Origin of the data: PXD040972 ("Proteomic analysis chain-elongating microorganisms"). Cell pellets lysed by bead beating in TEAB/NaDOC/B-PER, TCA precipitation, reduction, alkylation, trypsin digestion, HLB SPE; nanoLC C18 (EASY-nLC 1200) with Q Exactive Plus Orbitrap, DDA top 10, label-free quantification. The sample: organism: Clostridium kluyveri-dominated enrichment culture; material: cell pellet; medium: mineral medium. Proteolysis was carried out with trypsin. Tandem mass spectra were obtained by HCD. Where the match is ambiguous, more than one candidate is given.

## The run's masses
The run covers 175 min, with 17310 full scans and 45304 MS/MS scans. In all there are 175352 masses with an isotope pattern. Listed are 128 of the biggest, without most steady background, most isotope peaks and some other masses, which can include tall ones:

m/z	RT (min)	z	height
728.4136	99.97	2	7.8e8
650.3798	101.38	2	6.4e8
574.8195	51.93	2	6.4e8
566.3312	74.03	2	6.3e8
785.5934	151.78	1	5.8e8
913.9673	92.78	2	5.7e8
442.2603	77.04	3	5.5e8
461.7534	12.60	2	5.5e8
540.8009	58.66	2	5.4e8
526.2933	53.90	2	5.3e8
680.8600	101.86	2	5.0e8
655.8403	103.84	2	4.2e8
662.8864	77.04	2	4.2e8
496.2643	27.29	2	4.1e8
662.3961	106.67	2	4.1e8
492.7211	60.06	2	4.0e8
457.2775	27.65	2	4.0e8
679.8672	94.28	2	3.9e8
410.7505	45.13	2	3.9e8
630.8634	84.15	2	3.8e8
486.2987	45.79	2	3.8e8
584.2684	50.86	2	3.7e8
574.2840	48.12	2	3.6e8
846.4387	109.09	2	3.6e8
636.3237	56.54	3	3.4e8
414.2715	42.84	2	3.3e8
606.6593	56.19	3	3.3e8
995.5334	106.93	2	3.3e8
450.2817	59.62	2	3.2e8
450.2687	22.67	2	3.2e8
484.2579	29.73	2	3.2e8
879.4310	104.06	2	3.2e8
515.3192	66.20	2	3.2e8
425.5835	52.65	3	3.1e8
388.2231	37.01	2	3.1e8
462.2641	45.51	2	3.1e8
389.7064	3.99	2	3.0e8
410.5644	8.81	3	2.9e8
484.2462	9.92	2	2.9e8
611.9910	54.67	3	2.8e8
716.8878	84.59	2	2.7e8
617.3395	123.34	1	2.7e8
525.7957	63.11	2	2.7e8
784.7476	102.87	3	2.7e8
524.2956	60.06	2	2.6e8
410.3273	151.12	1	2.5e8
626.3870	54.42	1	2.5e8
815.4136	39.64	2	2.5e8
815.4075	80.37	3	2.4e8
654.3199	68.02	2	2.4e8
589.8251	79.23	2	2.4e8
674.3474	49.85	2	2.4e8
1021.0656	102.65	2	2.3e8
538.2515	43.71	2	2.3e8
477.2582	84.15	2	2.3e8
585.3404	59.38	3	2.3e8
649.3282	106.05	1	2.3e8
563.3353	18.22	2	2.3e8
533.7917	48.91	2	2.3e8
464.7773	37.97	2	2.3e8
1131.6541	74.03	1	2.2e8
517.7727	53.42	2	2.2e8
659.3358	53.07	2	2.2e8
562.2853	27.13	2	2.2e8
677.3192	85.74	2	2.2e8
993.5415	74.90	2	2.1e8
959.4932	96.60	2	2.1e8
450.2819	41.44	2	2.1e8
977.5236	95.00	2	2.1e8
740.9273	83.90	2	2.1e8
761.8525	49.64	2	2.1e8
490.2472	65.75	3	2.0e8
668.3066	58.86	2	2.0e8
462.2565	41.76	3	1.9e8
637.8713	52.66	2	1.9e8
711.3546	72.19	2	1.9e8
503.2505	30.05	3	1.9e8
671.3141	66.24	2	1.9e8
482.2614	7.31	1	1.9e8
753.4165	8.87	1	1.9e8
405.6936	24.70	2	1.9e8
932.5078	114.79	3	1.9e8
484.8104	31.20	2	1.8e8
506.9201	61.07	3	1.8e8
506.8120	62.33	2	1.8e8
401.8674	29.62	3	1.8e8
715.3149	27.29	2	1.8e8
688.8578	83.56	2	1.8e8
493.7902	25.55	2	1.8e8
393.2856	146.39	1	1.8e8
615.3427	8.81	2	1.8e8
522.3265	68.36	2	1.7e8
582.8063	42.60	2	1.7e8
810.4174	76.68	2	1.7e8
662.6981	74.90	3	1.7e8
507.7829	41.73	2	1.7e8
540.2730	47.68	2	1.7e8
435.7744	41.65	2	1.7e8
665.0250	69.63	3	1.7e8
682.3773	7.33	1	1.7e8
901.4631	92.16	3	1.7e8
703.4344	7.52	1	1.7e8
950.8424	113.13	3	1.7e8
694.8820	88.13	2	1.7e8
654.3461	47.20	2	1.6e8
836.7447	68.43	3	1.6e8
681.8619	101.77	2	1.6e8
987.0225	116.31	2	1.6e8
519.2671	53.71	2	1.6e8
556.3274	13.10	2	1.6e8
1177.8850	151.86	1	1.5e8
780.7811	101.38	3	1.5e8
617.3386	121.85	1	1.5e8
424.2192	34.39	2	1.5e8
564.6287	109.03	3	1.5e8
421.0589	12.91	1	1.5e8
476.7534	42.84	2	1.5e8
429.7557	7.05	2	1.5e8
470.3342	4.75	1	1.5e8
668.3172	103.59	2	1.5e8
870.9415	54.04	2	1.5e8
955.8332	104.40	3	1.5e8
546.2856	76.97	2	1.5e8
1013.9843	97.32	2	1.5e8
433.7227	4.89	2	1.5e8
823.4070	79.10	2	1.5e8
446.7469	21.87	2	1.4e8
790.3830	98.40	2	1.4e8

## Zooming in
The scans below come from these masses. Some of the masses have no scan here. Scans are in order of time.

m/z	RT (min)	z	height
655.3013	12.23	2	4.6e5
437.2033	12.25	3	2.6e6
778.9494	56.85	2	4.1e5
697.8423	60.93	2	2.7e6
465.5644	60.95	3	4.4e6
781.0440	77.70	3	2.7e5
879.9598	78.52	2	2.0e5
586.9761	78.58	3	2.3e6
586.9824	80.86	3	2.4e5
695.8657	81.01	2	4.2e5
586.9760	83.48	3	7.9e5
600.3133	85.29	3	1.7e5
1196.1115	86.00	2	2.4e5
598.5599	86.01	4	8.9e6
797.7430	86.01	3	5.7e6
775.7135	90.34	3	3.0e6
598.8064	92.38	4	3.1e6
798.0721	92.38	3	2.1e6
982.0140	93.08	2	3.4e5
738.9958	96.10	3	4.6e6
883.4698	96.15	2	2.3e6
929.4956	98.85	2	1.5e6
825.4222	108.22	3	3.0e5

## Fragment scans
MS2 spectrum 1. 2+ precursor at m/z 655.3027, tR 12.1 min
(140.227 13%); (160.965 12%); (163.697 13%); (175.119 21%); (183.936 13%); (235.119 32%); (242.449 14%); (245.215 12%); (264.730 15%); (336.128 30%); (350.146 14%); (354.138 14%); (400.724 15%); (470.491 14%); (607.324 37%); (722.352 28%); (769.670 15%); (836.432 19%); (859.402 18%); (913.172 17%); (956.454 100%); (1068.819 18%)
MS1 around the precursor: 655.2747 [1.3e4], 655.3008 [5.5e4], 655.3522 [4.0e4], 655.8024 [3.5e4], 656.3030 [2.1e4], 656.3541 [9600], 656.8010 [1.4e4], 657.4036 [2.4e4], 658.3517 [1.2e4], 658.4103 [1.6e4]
Candidate peptides: {"ESHPHDISMTR": 0.99}
What each peak is: 175.119 = y1; 607.324 = y5; 722.352 = y6; 859.402 = y7; 956.454 = y8; 354.138 = b3; 336.128 = b3-H2O; 235.119 = internal HP; 350.146 = internal PHD

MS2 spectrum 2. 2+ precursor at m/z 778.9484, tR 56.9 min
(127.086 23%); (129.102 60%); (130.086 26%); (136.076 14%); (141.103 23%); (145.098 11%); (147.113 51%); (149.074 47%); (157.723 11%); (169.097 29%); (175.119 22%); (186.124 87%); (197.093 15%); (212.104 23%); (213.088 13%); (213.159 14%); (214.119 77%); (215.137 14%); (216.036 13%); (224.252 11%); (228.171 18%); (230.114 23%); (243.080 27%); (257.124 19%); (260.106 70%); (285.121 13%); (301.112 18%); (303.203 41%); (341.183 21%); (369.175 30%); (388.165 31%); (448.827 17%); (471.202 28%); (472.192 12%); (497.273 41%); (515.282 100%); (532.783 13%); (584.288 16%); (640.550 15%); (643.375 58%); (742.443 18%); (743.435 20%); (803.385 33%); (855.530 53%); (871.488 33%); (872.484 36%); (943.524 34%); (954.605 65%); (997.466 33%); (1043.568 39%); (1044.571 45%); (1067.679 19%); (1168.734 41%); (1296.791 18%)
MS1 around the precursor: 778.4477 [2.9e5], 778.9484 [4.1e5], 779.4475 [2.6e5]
Candidate peptides: unknown

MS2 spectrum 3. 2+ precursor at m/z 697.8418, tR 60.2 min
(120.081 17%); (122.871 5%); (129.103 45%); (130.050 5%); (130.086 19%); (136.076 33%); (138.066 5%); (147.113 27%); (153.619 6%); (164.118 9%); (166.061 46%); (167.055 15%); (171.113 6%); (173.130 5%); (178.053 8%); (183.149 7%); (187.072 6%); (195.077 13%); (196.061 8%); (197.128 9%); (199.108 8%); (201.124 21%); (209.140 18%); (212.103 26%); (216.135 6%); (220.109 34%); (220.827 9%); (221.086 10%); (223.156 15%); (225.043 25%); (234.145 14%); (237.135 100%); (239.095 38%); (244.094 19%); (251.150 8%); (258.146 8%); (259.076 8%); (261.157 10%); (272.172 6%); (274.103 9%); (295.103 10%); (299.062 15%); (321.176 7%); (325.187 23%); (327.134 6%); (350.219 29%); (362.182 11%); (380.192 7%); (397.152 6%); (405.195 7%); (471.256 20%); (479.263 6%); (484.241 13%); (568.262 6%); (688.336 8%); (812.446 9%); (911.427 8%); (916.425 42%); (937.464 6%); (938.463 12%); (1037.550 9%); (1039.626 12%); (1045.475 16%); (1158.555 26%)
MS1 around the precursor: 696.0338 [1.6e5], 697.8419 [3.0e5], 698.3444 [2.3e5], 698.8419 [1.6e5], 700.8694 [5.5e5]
Candidate peptides: {"VHIEPMGFYSSK": 0.99}
What each peak is: 147.113 = y1; 234.145 = y2; 321.176 = y3; 484.241 = y4; 688.336 = y6; 916.425 = y8; 1045.475 = y9; 1158.555 = y10; 237.135 = b2; 350.219 = b3; 479.263 = b4; 129.103 = y1-H2O; 130.086 = y1-NH3; 216.135 = y2-H2O; 209.140 = a2; 362.182 = internal HIE-H2O; 380.192 = internal HIE; 120.081 = immonium F; 136.076 = immonium Y

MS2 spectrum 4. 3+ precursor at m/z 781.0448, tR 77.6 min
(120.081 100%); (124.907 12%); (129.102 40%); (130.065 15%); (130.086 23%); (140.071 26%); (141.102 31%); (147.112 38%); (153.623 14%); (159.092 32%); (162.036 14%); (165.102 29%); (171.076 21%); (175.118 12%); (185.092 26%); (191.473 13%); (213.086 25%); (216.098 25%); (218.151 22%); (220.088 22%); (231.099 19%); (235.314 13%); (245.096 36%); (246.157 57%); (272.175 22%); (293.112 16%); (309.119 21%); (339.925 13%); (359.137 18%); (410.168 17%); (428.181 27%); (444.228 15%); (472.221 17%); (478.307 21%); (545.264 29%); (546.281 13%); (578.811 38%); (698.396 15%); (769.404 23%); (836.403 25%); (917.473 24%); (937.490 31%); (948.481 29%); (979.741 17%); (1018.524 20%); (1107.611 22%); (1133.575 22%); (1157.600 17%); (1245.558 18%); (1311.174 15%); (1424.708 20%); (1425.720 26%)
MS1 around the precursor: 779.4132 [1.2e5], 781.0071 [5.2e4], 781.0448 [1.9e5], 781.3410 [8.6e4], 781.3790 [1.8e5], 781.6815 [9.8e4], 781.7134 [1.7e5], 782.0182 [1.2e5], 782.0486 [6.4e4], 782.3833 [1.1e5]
Candidate peptides: {"ETNTPM[Oxidation]NISETGISKEDFLAK": 0.90}
What each peak is: 147.112 = y1; 218.151 = y2; 478.307 = y4; 937.490 = y8; 1107.611 = y10; 1424.708 = y13; 769.404 = y14++; 948.481 = y17++; 231.099 = b2; 129.102 = y1-H2O; 130.086 = y1-NH3; 213.086 = b2-H2O; 428.181 = b4-H2O; 359.137 = internal PM[Oxidation]N; 472.221 = internal PM[Oxidation]NI; 120.081 = immonium F; 1425.720 = y13 13C

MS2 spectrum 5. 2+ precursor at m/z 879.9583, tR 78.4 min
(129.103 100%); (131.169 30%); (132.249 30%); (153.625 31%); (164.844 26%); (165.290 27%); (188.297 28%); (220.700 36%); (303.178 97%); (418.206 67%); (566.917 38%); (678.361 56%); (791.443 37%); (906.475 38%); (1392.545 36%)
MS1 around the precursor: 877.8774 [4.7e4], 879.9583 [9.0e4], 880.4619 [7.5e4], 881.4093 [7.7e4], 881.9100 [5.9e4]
Candidate peptides: {"SKPANNLQDIFLN[Deamidated]GAR": 0.90}
What each peak is: 303.178 = y3; 418.206 = y4; 678.361 = y6; 791.443 = y7; 906.475 = y8

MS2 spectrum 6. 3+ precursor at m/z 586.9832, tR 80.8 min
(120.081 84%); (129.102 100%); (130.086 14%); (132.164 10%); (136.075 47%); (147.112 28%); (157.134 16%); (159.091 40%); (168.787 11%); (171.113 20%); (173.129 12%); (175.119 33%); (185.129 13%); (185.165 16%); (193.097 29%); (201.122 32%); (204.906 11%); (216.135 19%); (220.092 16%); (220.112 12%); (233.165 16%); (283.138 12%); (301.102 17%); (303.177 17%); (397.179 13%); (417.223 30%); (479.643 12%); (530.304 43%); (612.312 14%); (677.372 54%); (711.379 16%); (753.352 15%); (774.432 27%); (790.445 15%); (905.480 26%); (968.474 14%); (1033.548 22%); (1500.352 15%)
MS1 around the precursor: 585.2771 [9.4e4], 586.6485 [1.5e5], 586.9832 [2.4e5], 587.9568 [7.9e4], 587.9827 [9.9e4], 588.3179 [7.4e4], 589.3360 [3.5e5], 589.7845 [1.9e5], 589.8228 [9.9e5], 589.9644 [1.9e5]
Candidate peptides: {"SKPANNLQDIFLNGAR as its M+1 isotope": 0.99}
What each peak is: 175.119 = y1; 303.177 = y3; 417.223 = y4; 530.304 = y5; 677.372 = y6; 790.445 = y7; 905.480 = y8; 1033.548 = y9; 216.135 = b2; 612.312 = b6; 968.474 = b9; 283.138 = internal PAN; 120.081 = immonium F

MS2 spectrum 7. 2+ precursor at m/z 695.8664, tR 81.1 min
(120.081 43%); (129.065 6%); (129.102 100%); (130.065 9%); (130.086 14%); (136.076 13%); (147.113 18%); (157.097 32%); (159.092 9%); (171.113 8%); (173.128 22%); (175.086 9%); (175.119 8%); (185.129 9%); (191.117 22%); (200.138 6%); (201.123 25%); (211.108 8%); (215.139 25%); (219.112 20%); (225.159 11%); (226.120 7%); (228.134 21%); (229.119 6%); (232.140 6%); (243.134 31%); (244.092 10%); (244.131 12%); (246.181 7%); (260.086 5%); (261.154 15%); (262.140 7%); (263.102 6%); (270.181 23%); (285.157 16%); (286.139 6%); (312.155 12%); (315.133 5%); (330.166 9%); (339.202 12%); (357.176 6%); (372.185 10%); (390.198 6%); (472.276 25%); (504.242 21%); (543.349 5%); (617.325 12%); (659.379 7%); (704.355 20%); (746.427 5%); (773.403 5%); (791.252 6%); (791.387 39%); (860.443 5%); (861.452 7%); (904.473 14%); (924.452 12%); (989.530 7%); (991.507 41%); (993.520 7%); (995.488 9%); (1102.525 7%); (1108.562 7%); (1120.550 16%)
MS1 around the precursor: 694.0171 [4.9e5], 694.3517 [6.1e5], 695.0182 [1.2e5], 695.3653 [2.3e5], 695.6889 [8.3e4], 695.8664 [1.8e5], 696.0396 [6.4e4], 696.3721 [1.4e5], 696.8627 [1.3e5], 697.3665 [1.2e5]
Candidate peptides: {"GVLESLSSLNENK as its M+1 isotope": 0.99}
What each peak is: 147.113 = y1; 261.154 = y2; 390.198 = y3; 504.242 = y4; 617.325 = y5; 704.355 = y6; 791.387 = y7; 904.473 = y8; 991.507 = y9; 1120.550 = y10; 157.097 = b2; 270.181 = b3; 773.403 = b8; 130.086 = y1-NH3; 244.131 = y2-NH3; 372.185 = y3-H2O; 129.102 = a2; 173.128 = internal SL-CO; 200.138 = internal LN-CO; 201.123 = internal SL; 215.139 = internal LE-CO; 228.134 = internal LN; 243.134 = internal LE; 244.092 = internal NE; 312.155 = internal LES-H2O; 330.166 = internal LES; 357.176 = internal LNE

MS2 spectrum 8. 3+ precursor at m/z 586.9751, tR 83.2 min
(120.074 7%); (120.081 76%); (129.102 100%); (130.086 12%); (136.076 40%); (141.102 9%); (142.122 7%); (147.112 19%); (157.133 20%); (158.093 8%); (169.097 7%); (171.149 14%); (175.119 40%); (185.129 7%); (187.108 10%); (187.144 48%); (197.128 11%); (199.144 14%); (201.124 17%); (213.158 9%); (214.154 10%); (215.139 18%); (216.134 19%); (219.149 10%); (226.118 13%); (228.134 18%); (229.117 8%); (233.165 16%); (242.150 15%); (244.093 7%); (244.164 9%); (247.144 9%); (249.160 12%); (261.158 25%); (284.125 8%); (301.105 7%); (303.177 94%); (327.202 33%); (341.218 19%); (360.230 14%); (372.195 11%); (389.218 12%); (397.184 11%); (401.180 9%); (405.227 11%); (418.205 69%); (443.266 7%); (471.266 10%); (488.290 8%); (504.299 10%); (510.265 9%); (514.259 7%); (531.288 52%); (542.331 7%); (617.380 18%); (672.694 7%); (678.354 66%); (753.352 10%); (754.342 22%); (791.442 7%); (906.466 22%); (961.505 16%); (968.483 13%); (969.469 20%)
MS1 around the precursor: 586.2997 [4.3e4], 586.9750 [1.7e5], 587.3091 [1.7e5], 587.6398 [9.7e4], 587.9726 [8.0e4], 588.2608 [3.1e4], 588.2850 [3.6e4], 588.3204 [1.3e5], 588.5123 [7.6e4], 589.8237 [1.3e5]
Same neutral mass as scan 5, at another charge, but 5 min later. The peaks in common include scan 5's y3, y4, y6, y7 and y8.
Candidate peptides: {"SKPANNLQDIFLN[Deamidated]GAR": 0.98}
What each peak is: 175.119 = y1; 303.177 = y3; 418.205 = y4; 531.288 = y5; 678.354 = y6; 791.442 = y7; 906.466 = y8; 216.134 = b2; 968.483 = b9; 158.093 = y1-NH3; 401.180 = y4-NH3; 514.259 = y5-NH3; 244.093 = internal N[Deamidated]GA; 397.184 = internal PANN; 510.265 = internal PANNL; 120.081 = immonium F

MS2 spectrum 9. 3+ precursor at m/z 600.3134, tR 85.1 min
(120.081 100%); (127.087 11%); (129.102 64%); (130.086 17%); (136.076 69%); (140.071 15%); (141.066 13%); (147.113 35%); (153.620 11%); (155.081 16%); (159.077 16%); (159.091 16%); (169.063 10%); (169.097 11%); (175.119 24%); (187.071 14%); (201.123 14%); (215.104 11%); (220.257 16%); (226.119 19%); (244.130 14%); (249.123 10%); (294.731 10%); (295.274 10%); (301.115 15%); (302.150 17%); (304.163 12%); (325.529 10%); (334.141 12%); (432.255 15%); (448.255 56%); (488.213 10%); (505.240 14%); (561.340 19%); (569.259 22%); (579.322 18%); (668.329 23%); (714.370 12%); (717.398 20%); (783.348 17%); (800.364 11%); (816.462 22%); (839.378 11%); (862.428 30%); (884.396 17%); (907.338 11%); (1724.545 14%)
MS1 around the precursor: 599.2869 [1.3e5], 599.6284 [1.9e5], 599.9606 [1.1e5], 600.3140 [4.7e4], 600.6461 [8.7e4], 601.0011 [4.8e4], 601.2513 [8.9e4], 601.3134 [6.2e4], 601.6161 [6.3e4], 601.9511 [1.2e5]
Candidate peptides: {"NFKDVIVVTDVGDYSK": 0.99}
What each peak is: 147.113 = y1; 569.259 = y5; 668.329 = y6; 783.348 = y7; 884.396 = y8; 505.240 = b4; 717.398 = b6; 816.462 = b7; 129.102 = y1-H2O; 130.086 = y1-NH3; 488.213 = b4-NH3; 120.081 = immonium F; 136.076 = immonium Y

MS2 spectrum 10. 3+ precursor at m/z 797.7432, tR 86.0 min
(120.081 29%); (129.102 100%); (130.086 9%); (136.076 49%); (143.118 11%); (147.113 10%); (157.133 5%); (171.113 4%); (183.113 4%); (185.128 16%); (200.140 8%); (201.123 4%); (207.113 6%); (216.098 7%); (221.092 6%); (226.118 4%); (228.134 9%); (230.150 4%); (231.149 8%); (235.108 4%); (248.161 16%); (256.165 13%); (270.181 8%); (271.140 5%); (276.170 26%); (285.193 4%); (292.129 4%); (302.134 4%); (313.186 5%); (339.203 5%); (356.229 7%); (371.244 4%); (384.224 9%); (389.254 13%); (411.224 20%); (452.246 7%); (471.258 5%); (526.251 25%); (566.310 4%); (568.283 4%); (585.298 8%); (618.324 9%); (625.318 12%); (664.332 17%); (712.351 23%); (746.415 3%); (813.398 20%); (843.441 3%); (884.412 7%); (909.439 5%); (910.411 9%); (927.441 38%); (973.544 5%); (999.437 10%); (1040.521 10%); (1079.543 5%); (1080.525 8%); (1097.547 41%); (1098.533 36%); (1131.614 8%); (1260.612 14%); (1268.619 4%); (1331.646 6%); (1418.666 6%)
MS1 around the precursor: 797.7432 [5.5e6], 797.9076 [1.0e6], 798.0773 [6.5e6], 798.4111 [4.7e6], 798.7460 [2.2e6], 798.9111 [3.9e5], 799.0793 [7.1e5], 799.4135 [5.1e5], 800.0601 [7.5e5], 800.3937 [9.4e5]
Candidate peptides: {"FKINDKNLSAYGLNTSVDYTK": 0.99}
What each peak is: 147.113 = y1; 248.161 = y2; 411.224 = y3; 526.251 = y4; 625.318 = y5; 712.351 = y6; 813.398 = y7; 927.441 = y8; 1040.521 = y9; 1097.547 = y10; 1260.612 = y11; 1331.646 = y12; 1418.666 = y13; 276.170 = b2; 389.254 = b3; 618.324 = b5; 746.415 = b6; 973.544 = b8; 1131.614 = b10; 566.310 = b10++; 129.102 = y1-H2O; 130.086 = y1-NH3; 230.150 = y2-H2O; 910.411 = y8-NH3; 1079.543 = y10-H2O; 1080.525 = y10-NH3; 371.244 = b3-H2O; 843.441 = b7-NH3; 143.118 = internal GL-CO; 171.113 = internal GL; 183.113 = internal LS-H2O; 200.140 = internal IN-CO; 201.123 = internal LS; 207.113 = internal AY-CO; 216.098 = internal NT; 221.092 = internal YG; 228.134 = internal IN; 235.108 = internal AY; 292.129 = internal AYG; 302.134 = internal SVD; 356.229 = internal KIN; 471.258 = internal KIND; 120.081 = immonium F; 136.076 = immonium Y

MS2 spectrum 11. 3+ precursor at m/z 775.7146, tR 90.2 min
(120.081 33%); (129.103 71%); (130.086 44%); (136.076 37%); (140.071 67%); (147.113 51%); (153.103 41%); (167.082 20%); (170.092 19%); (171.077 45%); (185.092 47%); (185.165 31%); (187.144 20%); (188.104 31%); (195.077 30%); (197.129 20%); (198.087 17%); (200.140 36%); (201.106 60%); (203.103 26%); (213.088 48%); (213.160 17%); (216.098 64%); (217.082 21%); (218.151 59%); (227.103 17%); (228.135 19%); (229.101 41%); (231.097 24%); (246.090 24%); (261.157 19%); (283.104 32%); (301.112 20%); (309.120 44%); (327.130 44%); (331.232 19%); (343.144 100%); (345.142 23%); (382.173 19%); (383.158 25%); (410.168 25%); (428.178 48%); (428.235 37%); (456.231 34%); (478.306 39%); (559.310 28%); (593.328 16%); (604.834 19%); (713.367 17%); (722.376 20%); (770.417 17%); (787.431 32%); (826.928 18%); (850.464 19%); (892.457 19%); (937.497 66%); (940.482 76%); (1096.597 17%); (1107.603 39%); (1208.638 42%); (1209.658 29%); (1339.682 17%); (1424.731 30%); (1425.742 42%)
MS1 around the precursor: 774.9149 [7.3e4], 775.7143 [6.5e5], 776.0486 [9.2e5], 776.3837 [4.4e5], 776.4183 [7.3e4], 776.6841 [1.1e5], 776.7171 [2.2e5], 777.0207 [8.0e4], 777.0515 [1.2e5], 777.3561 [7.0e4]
Compared with scan 4, the neutral mass is about 15.99 Da lighter. The peaks in common include scan 4's b2, y1, y2, y4, y8, y10 and y13. Shifted by that mass, divided by the ion's charge: that scan's y17++ to 940.482.
Candidate peptides: {"ETNTPMNISETGISKEDFLAK": 0.99}
What each peak is: 147.113 = y1; 218.151 = y2; 331.232 = y3; 478.306 = y4; 593.328 = y5; 722.376 = y6; 850.464 = y7; 937.497 = y8; 1107.603 = y10; 1208.638 = y11; 604.834 = y11++; 1424.731 = y13; 940.482 = y17++; 231.097 = b2; 345.142 = b3; 129.103 = y1-H2O; 130.086 = y1-NH3; 200.140 = y2-H2O; 213.088 = b2-H2O; 327.130 = b3-H2O; 428.178 = b4-H2O; 203.103 = a2; 343.144 = internal PMN; 456.231 = internal PMNI; 120.081 = immonium F; 1425.742 = y13 13C

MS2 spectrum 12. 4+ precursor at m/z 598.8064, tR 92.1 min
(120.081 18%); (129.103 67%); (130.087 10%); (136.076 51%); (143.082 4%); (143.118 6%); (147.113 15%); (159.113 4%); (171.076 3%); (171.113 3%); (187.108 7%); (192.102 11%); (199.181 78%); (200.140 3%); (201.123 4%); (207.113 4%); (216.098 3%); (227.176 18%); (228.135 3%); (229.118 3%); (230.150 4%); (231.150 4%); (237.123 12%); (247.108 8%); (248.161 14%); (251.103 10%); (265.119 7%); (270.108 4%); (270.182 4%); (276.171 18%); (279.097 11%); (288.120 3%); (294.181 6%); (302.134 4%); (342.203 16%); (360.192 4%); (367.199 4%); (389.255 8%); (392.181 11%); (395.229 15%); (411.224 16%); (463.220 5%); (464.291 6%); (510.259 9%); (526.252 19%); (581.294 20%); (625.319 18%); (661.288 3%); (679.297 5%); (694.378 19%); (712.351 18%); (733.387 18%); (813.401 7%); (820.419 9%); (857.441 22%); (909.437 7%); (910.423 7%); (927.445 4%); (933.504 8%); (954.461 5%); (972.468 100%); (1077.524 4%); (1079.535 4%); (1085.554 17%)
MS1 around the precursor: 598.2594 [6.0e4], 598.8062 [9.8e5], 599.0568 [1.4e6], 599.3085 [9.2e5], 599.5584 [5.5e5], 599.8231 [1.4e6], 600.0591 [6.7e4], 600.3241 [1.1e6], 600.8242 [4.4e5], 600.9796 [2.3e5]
Compared with scan 10, the neutral mass is about 0.99 Da heavier. Shared peaks include scan 10's y1, y2, y3, y4, y5, y6, y7 and y8.
Candidate peptides: {"FKINDKN[Deamidated]LSAYGLNTSVDYTK": 0.50, "FKIN[Deamidated]DKNLSAYGLNTSVDYTK": 0.40}
What each peak is (first sequence): 147.113 = y1; 248.161 = y2; 411.224 = y3; 526.252 = y4; 625.319 = y5; 712.351 = y6; 813.401 = y7; 927.445 = y8; 276.171 = b2; 389.255 = b3; 733.387 = b13++; 129.103 = y1-H2O; 130.087 = y1-NH3; 230.150 = y2-H2O; 909.437 = y8-H2O; 910.423 = y8-NH3; 1079.535 = y10-H2O; 302.134 = internal SVD; 120.081 = immonium F; 136.076 = immonium Y

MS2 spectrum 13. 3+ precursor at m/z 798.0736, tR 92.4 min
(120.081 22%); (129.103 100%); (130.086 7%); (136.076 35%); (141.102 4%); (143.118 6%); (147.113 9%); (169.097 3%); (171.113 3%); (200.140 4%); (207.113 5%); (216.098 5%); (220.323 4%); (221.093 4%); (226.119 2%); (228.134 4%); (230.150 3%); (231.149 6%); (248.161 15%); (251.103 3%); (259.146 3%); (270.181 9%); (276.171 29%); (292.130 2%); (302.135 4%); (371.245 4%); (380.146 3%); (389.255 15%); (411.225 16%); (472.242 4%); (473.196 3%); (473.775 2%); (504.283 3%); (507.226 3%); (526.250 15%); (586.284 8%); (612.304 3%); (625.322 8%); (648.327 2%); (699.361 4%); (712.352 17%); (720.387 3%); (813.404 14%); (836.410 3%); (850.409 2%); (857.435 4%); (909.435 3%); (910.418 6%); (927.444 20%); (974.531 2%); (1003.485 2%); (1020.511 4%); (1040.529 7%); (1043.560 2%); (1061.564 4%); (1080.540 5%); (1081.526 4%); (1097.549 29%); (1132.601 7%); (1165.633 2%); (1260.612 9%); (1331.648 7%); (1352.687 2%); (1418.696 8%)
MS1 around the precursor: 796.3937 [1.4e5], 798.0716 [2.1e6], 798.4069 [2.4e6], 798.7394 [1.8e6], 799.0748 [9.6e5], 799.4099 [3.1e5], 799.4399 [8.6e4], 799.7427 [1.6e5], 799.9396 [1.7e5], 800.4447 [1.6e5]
Relative to scan 10, this peptide measures about 0.99 Da heavier. Shared peaks include scan 10's y5, y6, y7, y8, y9, y10, y11 and y12. Moved by the same mass: that scan's b8 to 974.531, b10 to 1132.601.
Candidate peptides: {"FKIN[Deamidated]DKNLSAYGLNTSVDYTK": 0.85, "FKINDKN[Deamidated]LSAYGLNTSVDYTK": 0.10}
What each peak is (first sequence): 147.113 = y1; 248.161 = y2; 411.225 = y3; 526.250 = y4; 625.322 = y5; 712.352 = y6; 813.404 = y7; 927.444 = y8; 1040.529 = y9; 1097.549 = y10; 1260.612 = y11; 1331.648 = y12; 276.171 = b2; 389.255 = b3; 504.283 = b4; 974.531 = b8; 1061.564 = b9; 1132.601 = b10; 1352.687 = b12; 129.103 = y1-H2O; 130.086 = y1-NH3; 230.150 = y2-H2O; 909.435 = y8-H2O; 910.418 = y8-NH3; 259.146 = b2-NH3; 371.245 = b3-H2O; 1043.560 = b9-H2O; 143.118 = internal GL-CO; 171.113 = internal GL; 200.140 = internal NL-CO; 216.098 = internal NT; 221.093 = internal YG; 228.134 = internal NL; 292.130 = internal AYG; 302.135 = internal SVD; 380.146 = internal DYT; 472.242 = internal KIN[Deamidated]D; 473.196 = internal N[Deamidated]DKN; 120.081 = immonium F; 136.076 = immonium Y

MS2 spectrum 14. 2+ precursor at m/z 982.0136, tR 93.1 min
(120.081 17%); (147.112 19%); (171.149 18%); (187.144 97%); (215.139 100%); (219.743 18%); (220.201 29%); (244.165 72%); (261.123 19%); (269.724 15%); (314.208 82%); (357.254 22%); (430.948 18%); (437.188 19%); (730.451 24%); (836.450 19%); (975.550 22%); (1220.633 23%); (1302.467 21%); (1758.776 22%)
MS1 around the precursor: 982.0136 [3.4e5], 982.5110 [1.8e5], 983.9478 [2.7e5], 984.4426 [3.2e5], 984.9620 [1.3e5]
Candidate peptides: {"TIVVGGSENMSASPYLIPK": 0.90}
What each peak is: 147.112 = y1; 244.165 = y2; 357.254 = y3; 730.451 = y6; 975.550 = y9; 1220.633 = y11; 215.139 = b2; 314.208 = b3; 187.144 = a2; 261.123 = internal PY

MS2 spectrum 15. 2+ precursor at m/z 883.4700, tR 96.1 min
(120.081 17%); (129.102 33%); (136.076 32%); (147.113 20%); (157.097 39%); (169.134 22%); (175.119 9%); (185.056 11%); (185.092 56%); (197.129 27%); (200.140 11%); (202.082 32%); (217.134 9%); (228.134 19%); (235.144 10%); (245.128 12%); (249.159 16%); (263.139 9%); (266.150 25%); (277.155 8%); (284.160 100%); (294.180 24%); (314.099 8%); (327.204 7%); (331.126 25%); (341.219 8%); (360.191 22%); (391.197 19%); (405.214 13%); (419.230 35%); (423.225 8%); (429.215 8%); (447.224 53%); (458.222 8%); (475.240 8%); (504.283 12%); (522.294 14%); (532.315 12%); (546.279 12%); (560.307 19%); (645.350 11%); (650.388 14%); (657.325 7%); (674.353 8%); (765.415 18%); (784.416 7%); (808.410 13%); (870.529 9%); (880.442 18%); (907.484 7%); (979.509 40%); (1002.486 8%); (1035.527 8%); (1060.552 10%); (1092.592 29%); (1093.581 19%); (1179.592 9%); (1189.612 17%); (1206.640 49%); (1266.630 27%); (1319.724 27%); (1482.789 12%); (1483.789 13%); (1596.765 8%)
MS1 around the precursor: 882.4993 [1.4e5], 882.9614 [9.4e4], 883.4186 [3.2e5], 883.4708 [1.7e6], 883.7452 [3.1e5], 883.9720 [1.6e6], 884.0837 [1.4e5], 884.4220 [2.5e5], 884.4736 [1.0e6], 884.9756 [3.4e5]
Candidate peptides: unidentified

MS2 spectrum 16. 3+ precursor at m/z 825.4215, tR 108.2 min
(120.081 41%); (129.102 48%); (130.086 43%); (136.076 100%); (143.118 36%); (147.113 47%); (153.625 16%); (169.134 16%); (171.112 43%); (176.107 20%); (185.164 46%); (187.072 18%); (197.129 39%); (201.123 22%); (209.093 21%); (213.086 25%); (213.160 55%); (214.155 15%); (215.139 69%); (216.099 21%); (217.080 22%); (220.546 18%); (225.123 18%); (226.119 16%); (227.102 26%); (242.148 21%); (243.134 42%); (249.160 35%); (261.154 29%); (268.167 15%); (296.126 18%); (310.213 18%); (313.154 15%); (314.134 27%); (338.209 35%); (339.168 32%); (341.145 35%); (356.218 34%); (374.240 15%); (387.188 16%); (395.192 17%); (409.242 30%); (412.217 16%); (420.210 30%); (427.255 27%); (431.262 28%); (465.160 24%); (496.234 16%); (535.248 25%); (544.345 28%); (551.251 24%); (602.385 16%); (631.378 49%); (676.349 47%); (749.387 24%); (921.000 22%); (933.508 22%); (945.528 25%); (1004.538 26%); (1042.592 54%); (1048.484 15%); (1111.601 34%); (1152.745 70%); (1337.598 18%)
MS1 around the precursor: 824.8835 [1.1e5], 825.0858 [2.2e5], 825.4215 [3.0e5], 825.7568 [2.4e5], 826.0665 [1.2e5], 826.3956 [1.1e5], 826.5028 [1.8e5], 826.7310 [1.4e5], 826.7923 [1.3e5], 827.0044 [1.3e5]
Candidate peptides: {"EIIAVTDSFDPENPTNVSLGLNK as its M+1 isotope": 0.99}
What each peak is: 147.113 = y1; 261.154 = y2; 374.240 = y3; 431.262 = y4; 544.345 = y5; 631.378 = y6; 945.528 = y9; 1042.592 = y10; 749.387 = y14++; 243.134 = b2; 356.218 = b3; 427.255 = b4; 129.102 = y1-H2O; 130.086 = y1-NH3; 225.123 = b2-H2O; 338.209 = b3-H2O; 409.242 = b4-H2O; 215.139 = a2; 341.145 = internal PEN; 387.188 = internal AVTD; 412.217 = internal PTNV; 465.160 = internal DSFD; 120.081 = immonium F

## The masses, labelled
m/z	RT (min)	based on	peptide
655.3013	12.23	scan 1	ESHPHDISMTR
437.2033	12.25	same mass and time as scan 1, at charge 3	ESHPHDISMTR
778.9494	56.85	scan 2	unknown
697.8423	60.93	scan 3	VHIEPMGFYSSK
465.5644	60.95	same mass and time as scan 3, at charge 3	VHIEPMGFYSSK
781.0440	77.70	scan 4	ETNTPM[Oxidation]NISETGISKEDFLAK
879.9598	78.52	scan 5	SKPANNLQDIFLN[Deamidated]GAR
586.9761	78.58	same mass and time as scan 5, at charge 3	SKPANNLQDIFLN[Deamidated]GAR
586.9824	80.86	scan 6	SKPANNLQDIFLNGAR as its M+1 isotope
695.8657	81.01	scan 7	GVLESLSSLNENK as its M+1 isotope
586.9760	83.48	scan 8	SKPANNLQDIFLN[Deamidated]GAR
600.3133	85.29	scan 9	NFKDVIVVTDVGDYSK
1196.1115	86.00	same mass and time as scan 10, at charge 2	FKINDKNLSAYGLNTSVDYTK
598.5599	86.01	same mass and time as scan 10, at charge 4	FKINDKNLSAYGLNTSVDYTK
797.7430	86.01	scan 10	FKINDKNLSAYGLNTSVDYTK
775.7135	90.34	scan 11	ETNTPMNISETGISKEDFLAK
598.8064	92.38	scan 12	FKINDKN[Deamidated]LSAYGLNTSVDYTK (site uncertain)
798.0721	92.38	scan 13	FKIN[Deamidated]DKNLSAYGLNTSVDYTK (site uncertain)
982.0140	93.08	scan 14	TIVVGGSENMSASPYLIPK
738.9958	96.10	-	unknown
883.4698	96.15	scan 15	unknown
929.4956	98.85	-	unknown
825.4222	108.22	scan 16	EIIAVTDSFDPENPTNVSLGLNK as its M+1 isotope